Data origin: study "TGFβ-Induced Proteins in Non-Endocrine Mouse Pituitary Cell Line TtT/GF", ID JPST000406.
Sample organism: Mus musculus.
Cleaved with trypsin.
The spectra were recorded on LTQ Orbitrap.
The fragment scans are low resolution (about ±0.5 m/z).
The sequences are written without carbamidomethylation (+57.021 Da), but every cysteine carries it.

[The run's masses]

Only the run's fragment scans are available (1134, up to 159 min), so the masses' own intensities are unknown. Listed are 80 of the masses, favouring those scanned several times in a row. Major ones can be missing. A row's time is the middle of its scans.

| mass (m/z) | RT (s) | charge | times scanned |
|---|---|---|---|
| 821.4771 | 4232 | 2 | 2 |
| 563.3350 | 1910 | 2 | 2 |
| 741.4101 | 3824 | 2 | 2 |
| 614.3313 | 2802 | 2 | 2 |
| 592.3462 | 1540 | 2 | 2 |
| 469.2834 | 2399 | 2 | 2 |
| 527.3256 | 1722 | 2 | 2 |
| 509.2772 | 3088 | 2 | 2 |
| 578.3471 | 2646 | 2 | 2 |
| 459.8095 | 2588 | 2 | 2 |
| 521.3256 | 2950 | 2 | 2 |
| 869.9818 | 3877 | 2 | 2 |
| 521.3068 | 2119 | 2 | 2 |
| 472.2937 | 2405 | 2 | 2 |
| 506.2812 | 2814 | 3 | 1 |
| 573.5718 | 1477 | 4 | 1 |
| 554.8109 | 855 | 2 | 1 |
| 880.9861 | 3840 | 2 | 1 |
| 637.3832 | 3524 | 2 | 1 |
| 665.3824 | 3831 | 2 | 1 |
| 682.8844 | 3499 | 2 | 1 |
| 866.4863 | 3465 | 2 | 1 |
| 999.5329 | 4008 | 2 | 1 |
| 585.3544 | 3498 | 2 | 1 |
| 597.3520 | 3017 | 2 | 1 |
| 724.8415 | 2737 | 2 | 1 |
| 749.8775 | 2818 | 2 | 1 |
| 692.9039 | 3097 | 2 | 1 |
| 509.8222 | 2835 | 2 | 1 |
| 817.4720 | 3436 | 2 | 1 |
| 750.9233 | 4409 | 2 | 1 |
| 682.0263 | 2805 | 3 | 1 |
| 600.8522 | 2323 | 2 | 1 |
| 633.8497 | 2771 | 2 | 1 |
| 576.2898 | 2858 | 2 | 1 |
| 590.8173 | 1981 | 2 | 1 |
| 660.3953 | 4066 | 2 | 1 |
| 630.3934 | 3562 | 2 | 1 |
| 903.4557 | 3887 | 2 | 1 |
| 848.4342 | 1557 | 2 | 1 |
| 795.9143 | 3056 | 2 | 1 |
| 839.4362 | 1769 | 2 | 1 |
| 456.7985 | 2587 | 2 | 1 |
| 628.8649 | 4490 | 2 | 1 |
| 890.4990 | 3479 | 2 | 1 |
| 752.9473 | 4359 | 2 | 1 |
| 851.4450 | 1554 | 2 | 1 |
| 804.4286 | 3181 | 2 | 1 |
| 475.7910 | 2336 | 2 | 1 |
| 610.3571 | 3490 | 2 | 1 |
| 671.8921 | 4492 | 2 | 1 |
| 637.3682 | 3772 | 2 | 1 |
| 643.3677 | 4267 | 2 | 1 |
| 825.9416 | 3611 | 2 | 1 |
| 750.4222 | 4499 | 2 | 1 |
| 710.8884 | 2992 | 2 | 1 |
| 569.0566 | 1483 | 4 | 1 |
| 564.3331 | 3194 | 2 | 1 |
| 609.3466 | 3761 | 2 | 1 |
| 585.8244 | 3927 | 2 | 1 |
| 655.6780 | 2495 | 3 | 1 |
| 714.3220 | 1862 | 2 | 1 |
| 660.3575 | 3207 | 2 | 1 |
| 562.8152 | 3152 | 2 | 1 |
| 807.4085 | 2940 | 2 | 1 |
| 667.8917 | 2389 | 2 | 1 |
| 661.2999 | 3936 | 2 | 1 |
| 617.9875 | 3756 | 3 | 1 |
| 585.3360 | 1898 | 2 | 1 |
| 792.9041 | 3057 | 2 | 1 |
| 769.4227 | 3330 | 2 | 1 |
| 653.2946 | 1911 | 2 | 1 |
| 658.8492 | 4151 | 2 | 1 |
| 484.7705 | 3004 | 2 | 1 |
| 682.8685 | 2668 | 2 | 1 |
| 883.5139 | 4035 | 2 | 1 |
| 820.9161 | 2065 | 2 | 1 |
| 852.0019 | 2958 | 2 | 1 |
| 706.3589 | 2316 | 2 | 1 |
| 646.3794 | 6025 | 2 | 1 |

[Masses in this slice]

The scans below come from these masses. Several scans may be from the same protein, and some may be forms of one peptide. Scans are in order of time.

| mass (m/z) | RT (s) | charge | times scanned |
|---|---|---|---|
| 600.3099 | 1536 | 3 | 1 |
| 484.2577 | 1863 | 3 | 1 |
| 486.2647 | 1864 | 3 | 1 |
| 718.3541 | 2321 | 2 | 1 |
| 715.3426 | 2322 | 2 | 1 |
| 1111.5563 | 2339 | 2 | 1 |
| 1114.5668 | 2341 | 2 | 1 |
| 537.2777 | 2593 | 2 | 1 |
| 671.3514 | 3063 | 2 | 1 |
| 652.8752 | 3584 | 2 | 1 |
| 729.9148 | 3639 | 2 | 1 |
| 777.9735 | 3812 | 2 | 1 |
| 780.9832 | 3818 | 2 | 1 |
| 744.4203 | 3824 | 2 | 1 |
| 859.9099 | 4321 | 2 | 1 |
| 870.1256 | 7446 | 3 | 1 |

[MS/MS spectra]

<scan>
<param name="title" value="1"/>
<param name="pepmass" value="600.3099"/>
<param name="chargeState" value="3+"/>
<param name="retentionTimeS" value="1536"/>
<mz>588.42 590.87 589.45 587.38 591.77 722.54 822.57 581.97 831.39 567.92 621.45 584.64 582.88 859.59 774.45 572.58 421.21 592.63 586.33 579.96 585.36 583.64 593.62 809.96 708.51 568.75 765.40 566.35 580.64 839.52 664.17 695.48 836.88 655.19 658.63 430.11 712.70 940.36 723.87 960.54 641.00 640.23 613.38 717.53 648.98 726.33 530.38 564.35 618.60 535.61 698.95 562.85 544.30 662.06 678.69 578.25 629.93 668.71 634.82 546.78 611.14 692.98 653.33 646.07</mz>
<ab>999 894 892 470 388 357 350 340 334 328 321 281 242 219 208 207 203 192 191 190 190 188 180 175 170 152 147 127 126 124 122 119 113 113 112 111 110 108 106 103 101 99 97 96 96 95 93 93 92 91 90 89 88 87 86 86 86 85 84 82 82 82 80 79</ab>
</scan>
Fragment matches:
621.45: y5
717.53: y12++
722.54: y6
726.33: b6
774.45: y13++
809.96: b14++
831.39: y14++
839.52: b7
859.59: y7
960.54: y8
Leading candidate: HNNCVTLTHTNQVVR[Label:13C(6)]
Estimated confidence: 0.99

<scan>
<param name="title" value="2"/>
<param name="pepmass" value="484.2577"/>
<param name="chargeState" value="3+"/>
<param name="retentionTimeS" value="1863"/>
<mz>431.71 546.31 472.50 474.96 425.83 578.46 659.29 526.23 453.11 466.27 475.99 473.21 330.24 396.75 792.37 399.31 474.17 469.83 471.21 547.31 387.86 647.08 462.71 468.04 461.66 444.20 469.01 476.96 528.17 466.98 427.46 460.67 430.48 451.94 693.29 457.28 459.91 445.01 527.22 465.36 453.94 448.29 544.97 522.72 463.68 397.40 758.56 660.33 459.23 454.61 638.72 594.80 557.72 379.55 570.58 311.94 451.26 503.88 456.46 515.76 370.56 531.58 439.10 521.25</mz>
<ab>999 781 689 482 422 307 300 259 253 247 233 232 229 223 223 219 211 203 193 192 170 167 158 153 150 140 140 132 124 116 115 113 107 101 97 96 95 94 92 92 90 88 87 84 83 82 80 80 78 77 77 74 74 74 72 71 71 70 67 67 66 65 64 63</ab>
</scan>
Fragment matches:
311.94: y2
396.75: b8++
399.31: y3
431.71: y11+++
453.11: b9++
468.04: b5
546.31: y4
547.31: y4 isotope
578.46: y10++
647.08: y11++
659.29: y5
660.33: y5 isotope
693.29: b7
792.37: b8
Leading candidate: ASHTAPQVLFSHR
Estimated confidence: 0.99

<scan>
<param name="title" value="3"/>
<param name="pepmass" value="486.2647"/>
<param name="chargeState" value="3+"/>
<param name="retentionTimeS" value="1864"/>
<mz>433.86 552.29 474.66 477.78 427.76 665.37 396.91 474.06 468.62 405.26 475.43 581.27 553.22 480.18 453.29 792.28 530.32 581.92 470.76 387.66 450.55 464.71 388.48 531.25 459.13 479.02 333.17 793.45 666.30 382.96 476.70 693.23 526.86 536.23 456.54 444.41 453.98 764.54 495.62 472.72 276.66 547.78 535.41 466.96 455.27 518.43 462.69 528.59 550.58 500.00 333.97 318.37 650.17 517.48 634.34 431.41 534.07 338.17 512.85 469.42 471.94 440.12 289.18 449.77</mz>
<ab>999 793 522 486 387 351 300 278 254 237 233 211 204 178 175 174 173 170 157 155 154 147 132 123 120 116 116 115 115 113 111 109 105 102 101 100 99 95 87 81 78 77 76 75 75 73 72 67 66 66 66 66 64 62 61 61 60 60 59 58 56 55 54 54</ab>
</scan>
Relative to scan 2, this peptide measures about 6.02 Da heavier. Recurring here: that scan's b8, b8++ and b9++. Moved by the same mass, divided by the ion's charge: that scan's y2 to 318.37, y3 to 405.26, y4 to 552.29, y5 to 665.37, y10++ to 581.27.
Fragment matches:
318.37: y2
382.96: y6++
396.91: b8++
405.26: y3
433.86: y11+++
444.41: b9-H2O++
453.29: b9++
495.62: y8++
526.86: b10++
552.29: y4
553.22: y4 isotope
581.27: y10++
665.37: y5
666.30: y5 isotope
693.23: b7 or y12++
764.54: y6
792.28: b8
793.45: b8 isotope
Leading candidate: ASHTAPQVLFSHR[Label:13C(6)]
Estimated confidence: 0.99

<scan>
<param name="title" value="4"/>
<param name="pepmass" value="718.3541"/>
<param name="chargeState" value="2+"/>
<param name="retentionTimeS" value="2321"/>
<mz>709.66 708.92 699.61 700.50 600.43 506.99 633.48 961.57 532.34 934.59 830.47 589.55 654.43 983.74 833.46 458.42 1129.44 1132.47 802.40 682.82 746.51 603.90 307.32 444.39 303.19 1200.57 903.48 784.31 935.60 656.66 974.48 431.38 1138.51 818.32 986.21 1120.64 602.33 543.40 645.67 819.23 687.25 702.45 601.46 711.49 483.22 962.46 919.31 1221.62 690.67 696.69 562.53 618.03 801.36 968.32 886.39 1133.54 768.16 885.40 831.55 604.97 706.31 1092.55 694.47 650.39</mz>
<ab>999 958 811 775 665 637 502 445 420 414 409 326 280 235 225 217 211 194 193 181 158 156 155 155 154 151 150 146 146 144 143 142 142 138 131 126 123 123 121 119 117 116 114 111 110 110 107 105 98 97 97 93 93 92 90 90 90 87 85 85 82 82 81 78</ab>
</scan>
Fragment matches:
307.32: y3
444.39: y4
543.40: y5
600.43: y6
601.46: y6 isotope
603.90: y11++
654.43: y12++
699.61: y7
709.66: precursor-H2O++
818.32: b8-H2O
830.47: y8
831.55: y8 isotope
961.57: y9
962.46: y9 isotope
974.48: b10-H2O
1092.55: y10
1129.44: b11
Leading candidate: AGTNMMMVGVHGPK[Label:13C(6)]
Estimated confidence: 0.99

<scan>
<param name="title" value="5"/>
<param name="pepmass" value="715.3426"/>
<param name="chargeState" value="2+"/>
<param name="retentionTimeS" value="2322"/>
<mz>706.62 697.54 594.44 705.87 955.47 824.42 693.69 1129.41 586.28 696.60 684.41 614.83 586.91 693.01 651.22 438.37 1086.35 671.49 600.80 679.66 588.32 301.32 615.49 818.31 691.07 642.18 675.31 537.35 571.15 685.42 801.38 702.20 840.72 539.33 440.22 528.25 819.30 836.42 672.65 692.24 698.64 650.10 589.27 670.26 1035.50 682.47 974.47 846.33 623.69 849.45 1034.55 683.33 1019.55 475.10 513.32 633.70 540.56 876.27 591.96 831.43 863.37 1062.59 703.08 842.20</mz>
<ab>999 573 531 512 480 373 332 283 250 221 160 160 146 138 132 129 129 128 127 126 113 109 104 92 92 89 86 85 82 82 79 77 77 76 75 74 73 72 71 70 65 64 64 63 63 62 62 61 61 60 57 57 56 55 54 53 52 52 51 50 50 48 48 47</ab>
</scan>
Against scan 4, the neutral mass is about 6.02 Da lighter. Recurring here: that scan's b11. Moved by the same mass: scan 4's y3 to 301.32, y4 to 438.37, y5 to 537.35, y6 to 594.44, y7 to 693.69.
Fragment matches:
301.32: y3
438.37: y4
475.10: b5
537.35: y5
588.32: b6-H2O
594.44: y6
600.80: y11++
651.22: y12++
693.69: y7
706.62: precursor-H2O++
818.31: b8-H2O
824.42: y8
836.42: b8
876.27: b9-NH3
955.47: y9
974.47: b10-H2O
1086.35: y10
1129.41: b11
Leading candidate: AGTNMMMVGVHGPK
Estimated confidence: 0.99

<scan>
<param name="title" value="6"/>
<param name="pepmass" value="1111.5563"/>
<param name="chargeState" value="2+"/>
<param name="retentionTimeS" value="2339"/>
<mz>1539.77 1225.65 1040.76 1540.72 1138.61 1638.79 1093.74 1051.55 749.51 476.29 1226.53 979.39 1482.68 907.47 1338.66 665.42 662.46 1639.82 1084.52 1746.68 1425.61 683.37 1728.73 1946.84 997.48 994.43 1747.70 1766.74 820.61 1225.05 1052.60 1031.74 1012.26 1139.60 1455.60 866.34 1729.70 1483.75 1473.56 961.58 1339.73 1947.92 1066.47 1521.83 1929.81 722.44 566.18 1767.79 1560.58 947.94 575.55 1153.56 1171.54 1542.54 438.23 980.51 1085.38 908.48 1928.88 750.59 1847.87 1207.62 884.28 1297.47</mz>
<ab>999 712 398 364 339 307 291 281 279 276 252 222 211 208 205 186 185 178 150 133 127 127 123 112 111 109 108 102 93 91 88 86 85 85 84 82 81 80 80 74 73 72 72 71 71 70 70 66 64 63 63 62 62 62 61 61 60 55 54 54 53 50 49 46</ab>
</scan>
Fragment matches:
438.23: b7-H2O
476.29: y4
566.18: b8-H2O
662.46: y6
665.42: b9-H2O
683.37: b9
722.44: b10-H2O
749.51: y7
750.59: y7 isotope
866.34: b12-H2O
907.47: y9
908.48: y9 isotope
947.94: y21++
979.39: b13-H2O
994.43: y10
997.48: b13
1012.26: y23++
1031.74: y24-H2O++
1040.76: y24++
1051.55: y11
1052.60: y11 isotope
1066.47: b14-H2O
1084.52: b14
1085.38: b14 isotope
1138.61: y12
1139.60: y12 isotope
1153.56: b15-H2O
1171.54: b15
1207.62: y13-H2O
1225.65: y13
1226.53: y13 isotope
1297.47: b17-H2O
1338.66: y14
1339.73: y14 isotope
1425.61: y15
1455.60: b19-H2O
1473.56: b19
1482.68: y16
1483.75: y16 isotope
1521.83: y17-H2O
1539.77: y17
1540.72: y17 isotope
1560.58: b20
1638.79: y18
1639.82: y18 isotope
1728.73: b22-H2O
1729.70: b22-H2O isotope
1746.68: b22
1747.70: b22 isotope
1766.74: y19
1767.79: y19 isotope
1847.87: b23
1928.88: b24-H2O
1929.81: b24-NH3
1946.84: b24
Leading candidate: AAGGAGAQVGGSISSGSSASSVTVTR
Estimated confidence: 0.99

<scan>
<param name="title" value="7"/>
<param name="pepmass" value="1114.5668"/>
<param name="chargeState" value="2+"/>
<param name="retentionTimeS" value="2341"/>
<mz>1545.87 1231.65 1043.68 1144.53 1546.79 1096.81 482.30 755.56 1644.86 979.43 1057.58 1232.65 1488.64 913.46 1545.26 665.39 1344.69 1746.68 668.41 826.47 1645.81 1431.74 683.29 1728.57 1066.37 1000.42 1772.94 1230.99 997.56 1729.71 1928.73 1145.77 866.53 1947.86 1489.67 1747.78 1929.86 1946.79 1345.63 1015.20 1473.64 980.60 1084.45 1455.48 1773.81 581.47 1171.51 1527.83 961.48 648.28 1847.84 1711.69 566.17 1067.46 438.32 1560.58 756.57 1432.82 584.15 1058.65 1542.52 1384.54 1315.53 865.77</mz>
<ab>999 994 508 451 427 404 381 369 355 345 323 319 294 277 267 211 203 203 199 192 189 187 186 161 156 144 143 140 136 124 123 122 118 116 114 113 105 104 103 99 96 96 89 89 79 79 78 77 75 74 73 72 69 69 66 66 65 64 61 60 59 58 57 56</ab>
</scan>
Compared with scan 6, this peptide measures about 6.02 Da heavier. The peaks in common include that scan's b9, b13, b14, b15, b19, b20, b22 and b23. Shifted by that mass: that scan's y4 to 482.30, y6 to 668.41, y7 to 755.56, y9 to 913.46, y10 to 1000.42.
Fragment matches:
438.32: b7-H2O
482.30: y4
566.17: b8-H2O
581.47: y5
584.15: b8
665.39: b9-H2O
668.41: y6
683.29: b9
755.56: y7
756.57: y7 isotope
826.47: y8
866.53: b12-H2O
913.46: y9
979.43: b13-H2O
980.60: b13-H2O isotope
997.56: b13
1000.42: y10
1015.20: y23++
1043.68: y24++
1057.58: y11
1058.65: y11 isotope
1084.45: b14
1144.53: y12
1171.51: b15
1231.65: y13
1232.65: y13 isotope
1315.53: b17
1344.69: y14
1345.63: y14 isotope
1384.54: b18-H2O
1431.74: y15
1432.82: y15 isotope
1473.64: b19
1488.64: y16
1489.67: y16 isotope
1527.83: y17-H2O
1545.87: y17
1546.79: y17 isotope
1560.58: b20
1644.86: y18
1645.81: y18 isotope
1746.68: b22
1747.78: b22 isotope
1772.94: y19
1773.81: y19 isotope
1847.84: b23
Leading candidate: AAGGAGAQVGGSISSGSSASSVTVTR[Label:13C(6)]
Estimated confidence: 0.99

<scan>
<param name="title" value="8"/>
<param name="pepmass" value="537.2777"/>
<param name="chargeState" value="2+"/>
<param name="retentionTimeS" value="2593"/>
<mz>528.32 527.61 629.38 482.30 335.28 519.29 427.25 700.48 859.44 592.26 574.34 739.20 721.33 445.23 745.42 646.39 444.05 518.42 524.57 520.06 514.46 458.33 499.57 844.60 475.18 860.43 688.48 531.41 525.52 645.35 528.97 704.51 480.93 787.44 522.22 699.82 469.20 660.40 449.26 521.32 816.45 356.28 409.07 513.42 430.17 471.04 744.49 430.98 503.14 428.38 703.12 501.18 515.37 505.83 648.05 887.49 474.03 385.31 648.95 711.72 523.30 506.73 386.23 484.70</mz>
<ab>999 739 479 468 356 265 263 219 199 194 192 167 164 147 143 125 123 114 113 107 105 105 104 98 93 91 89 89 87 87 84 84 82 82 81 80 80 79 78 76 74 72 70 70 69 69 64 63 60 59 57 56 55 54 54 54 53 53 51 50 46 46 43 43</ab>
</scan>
Fragment matches:
335.28: y3
356.28: b5-H2O
427.25: b6-H2O
428.38: b6-H2O isotope
445.23: b6
458.33: y9++
482.30: y4
528.32: precursor-H2O++
574.34: b7-H2O
592.26: b7
629.38: y5
700.48: y6
721.33: b8-H2O
787.44: y7
844.60: y8
Leading candidate: ASAGSAFFPGR[Label:13C(6)]
Estimated confidence: 0.99

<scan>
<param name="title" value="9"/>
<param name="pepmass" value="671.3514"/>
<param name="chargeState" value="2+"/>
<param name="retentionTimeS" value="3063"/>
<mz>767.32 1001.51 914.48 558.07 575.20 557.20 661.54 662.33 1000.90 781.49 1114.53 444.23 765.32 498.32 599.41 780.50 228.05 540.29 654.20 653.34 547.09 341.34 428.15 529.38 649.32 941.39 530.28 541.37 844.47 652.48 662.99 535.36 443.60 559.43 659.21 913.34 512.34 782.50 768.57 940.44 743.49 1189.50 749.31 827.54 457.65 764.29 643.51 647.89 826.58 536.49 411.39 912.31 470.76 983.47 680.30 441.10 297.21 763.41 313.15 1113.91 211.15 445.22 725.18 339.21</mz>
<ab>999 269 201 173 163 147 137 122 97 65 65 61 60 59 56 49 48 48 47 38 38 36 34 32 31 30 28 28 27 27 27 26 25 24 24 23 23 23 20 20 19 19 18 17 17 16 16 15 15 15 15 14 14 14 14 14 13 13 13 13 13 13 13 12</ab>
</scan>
Fragment matches:
228.05: b2
341.34: b3
428.15: b4
498.32: y4
557.20: b5-H2O
558.07: y10++ or b5-NH3
575.20: b5
599.41: y5
653.34: y6-NH3
767.32: y7
844.47: b8
914.48: y8
1001.51: y9
1114.53: y10
Leading candidate: LNISFPATGCQK[Label:13C(6)]
Estimated confidence: 0.99

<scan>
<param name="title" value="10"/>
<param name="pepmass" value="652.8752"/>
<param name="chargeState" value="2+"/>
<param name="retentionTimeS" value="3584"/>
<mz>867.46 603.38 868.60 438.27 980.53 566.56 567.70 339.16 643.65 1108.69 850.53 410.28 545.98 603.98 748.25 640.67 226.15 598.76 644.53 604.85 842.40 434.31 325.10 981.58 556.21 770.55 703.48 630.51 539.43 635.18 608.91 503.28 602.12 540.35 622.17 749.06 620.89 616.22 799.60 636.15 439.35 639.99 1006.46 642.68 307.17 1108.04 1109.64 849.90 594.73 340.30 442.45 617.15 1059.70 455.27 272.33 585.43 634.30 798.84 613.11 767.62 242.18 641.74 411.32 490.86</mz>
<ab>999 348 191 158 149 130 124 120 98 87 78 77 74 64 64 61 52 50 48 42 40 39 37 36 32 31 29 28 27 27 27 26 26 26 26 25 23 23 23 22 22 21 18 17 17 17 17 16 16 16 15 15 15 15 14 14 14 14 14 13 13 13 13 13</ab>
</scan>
Fragment matches:
325.10: b3
410.28: a4
434.31: y7++
438.27: b4
439.35: b4 isotope
556.21: y4
603.38: y10++
630.51: b6-H2O
643.65: precursor-H2O++
770.55: y6
850.53: y7-NH3
867.46: y7
868.60: y7 isotope
980.53: y8
981.58: y8 isotope
1108.69: y9
1109.64: y9 isotope
Leading candidate: VPQLPITNFNR[Label:13C(6)]
Estimated confidence: 0.99

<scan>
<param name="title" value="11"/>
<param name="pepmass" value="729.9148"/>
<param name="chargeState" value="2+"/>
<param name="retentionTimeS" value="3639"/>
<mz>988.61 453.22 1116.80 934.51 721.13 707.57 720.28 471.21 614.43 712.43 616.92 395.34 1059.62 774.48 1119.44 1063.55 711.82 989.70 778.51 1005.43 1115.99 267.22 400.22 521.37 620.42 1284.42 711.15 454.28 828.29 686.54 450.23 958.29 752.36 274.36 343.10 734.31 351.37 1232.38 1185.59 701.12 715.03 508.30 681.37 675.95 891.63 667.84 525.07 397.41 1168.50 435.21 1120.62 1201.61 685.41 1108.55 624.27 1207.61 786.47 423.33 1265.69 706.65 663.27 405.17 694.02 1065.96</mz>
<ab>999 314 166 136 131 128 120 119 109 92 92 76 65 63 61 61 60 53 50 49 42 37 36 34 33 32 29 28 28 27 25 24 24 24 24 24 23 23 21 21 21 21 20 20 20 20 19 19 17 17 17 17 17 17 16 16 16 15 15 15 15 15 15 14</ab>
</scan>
Fragment matches:
343.10: b4
351.37: y3
400.22: b5
450.23: y4
453.22: b6-H2O
454.28: b6-H2O isotope
471.21: b6
521.37: y5
620.42: y6
681.37: b8
707.57: y7
721.13: precursor-H2O++
734.31: b9-H2O
752.36: b9
778.51: y8
988.61: y10
989.70: y10 isotope
1059.62: y11
1116.80: y12
Leading candidate: GPGMGAPLASVAVVAR[Label:13C(6)]
Estimated confidence: 0.99

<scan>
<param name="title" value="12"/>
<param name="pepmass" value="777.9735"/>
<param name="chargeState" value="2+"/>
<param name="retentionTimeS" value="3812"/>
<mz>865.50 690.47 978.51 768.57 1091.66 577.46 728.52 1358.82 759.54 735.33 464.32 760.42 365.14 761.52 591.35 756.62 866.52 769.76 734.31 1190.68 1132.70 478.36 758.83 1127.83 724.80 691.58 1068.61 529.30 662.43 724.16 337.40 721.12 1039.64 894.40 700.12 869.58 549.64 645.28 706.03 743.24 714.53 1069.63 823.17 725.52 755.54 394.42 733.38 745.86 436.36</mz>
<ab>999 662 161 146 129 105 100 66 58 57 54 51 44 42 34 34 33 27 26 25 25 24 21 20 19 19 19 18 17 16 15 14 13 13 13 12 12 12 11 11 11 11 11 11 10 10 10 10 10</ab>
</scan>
Fragment matches:
365.14: b4
464.32: b5
529.30: y5
577.46: b6
690.47: b7
691.58: b7 isotope
728.52: y15++
759.54: a8
768.57: y8
769.76: y8 isotope
865.50: y9
978.51: y10
1091.66: y11
1190.68: y12
1358.82: y14
Leading candidate: VPPAVIIPPAAPLSGR
Estimated confidence: 0.99

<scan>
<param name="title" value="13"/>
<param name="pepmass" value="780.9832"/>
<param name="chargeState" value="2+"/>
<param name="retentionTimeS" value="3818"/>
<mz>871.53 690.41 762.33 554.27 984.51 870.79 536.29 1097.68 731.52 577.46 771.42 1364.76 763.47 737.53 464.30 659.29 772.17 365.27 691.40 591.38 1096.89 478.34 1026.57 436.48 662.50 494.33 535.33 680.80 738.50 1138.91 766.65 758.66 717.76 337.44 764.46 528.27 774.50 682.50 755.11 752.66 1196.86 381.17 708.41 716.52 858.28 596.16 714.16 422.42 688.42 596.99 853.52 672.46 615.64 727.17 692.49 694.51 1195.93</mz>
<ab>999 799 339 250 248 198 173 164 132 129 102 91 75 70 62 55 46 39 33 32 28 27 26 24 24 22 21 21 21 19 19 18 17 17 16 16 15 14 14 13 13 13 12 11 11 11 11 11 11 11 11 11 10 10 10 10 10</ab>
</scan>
Compared with scan 12, this peptide measures about 6.02 Da heavier. Shared peaks include scan 12's b4, b5, b6 and b7. Shifted by that mass: that scan's y5 to 535.33, y9 to 871.53, y10 to 984.51, y11 to 1097.68, y14 to 1364.76.
Fragment matches:
365.27: b4
464.30: b5
535.33: y5
577.46: b6
659.29: y7-H2O
662.50: a7
690.41: b7
691.40: b7 isotope
731.52: y15++
871.53: y9
984.51: y10
1026.57: b11
1097.68: y11
1364.76: y14
Leading candidate: VPPAVIIPPAAPLSGR[Label:13C(6)]
Estimated confidence: 0.99

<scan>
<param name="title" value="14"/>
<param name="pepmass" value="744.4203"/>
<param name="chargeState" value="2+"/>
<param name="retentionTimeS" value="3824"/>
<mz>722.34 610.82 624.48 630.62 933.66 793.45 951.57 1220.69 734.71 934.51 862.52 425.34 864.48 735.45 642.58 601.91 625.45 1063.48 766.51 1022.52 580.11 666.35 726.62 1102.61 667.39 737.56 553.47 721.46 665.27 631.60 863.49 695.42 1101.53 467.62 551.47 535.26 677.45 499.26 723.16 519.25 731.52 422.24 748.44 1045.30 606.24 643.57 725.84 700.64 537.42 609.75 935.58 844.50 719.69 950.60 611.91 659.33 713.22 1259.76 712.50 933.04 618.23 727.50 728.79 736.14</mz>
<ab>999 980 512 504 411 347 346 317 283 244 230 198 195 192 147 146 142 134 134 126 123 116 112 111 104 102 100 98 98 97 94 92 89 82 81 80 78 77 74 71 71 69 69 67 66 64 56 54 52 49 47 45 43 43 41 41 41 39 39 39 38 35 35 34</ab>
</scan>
Fragment matches:
425.34: y3
519.25: b6-H2O
537.42: b6
606.24: b7-H2O
610.82: y12++
624.48: b7
677.45: b8-H2O
695.42: b8
722.34: y6
723.16: y6 isotope
735.45: precursor-H2O++
748.44: b9-H2O
766.51: b9
793.45: y7
864.48: y8
950.60: b11
951.57: y9
1022.52: y10
1063.48: b12
1220.69: y12
Leading candidate: GPLPTASAAPSLPFR[Label:13C(6)]
Estimated confidence: 0.99

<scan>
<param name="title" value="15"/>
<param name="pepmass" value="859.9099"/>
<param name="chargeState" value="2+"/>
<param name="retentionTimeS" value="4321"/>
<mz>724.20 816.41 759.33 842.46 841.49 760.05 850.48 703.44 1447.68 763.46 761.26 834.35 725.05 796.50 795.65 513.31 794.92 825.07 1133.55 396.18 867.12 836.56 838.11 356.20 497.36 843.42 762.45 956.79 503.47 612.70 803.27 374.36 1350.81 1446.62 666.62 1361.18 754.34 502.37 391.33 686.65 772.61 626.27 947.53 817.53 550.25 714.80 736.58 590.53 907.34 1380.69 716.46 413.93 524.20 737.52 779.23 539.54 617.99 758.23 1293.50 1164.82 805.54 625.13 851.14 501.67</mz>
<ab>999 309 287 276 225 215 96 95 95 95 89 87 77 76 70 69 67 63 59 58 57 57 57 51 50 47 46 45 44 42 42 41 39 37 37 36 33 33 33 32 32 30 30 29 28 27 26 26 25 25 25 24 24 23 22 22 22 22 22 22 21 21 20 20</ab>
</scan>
Fragment matches:
502.37: y4
724.20: y12++
754.34: b7-H2O
760.05: y13++
763.46: y6
816.41: y7-H2O
817.53: y7-H2O isotope
834.35: y7
947.53: y8
1133.55: y9
1293.50: y10
1447.68: y12
Leading candidate: LSAPGCWLACTSFSR[Label:13C(6)]
Estimated confidence: 0.99

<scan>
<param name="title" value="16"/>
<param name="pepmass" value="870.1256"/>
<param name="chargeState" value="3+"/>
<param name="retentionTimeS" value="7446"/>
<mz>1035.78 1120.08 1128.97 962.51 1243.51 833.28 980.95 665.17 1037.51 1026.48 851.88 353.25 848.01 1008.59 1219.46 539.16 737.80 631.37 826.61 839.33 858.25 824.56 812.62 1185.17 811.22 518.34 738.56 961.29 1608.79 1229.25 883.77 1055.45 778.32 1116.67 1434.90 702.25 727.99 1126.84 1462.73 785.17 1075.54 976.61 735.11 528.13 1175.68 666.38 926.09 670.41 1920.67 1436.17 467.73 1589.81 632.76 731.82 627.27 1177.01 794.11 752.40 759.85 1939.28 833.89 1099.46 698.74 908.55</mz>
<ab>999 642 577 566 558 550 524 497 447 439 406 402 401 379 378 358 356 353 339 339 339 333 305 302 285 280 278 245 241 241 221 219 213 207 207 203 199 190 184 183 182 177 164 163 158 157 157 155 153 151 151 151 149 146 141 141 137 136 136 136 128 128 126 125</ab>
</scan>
Fragment matches:
353.25: y3
518.34: b4-H2O
539.16: y4
631.37: y10++ or b5-H2O
670.41: y5
731.82: y12++
833.28: b16-H2O++
908.55: y7-H2O
961.29: b18-H2O++
980.95: y18++
1026.48: b19-H2O++
1035.78: b19++
1037.51: y19++
1055.45: y8-H2O
1128.97: b20++
1185.17: b21++
1434.90: b14
Leading candidate: YSVWIGGSILASLSTFQQMWISK[Label:13C(6)]
Estimated confidence: 0.90

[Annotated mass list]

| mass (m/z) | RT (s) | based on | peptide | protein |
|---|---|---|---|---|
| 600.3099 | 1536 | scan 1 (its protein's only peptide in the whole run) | HNNCVTLTHTNQVVR[Label:13C(6)] | Vwa8 (rests on one peptide) |
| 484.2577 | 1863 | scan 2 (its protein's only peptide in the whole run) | ASHTAPQVLFSHR | Arpc2 (rests on one peptide) |
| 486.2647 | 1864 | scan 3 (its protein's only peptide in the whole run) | ASHTAPQVLFSHR[Label:13C(6)] | Arpc2 (rests on one peptide) |
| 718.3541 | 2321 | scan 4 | AGTNMMMVGVHGPK[Label:13C(6)] | Flnc |
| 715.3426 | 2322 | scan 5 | AGTNMMMVGVHGPK | Flnc |
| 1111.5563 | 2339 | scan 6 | AAGGAGAQVGGSISSGSSASSVTVTR | Lmna |
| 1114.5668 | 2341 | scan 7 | AAGGAGAQVGGSISSGSSASSVTVTR[Label:13C(6)] | Lmna |
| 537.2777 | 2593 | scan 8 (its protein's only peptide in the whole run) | ASAGSAFFPGR[Label:13C(6)] | Farsb (rests on one peptide) |
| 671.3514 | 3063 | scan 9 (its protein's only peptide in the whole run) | LNISFPATGCQK[Label:13C(6)] | Rps6 (rests on one peptide) |
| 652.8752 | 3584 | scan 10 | VPQLPITNFNR[Label:13C(6)] | Flnc |
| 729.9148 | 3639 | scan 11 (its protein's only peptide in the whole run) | GPGMGAPLASVAVVAR[Label:13C(6)] | Osgep (rests on one peptide) |
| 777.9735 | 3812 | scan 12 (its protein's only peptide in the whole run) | VPPAVIIPPAAPLSGR | Wnk1 (rests on one peptide) |
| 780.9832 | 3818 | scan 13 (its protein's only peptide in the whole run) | VPPAVIIPPAAPLSGR[Label:13C(6)] | Wnk1 (rests on one peptide) |
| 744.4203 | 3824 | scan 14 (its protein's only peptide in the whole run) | GPLPTASAAPSLPFR[Label:13C(6)] | Zc3h7a (rests on one peptide) |
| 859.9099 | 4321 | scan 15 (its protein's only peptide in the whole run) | LSAPGCWLACTSFSR[Label:13C(6)] | Plp2 (rests on one peptide) |
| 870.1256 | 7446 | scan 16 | YSVWIGGSILASLSTFQQMWISK[Label:13C(6)] | Actg1 (or a close relative) |

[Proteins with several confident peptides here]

- Scans 4, 5 and 10: 2 peptides of Filamin-C (Flnc, Q8VHX6). These scans cover residues 174-184 and 2664-2677 of its 2726 residues.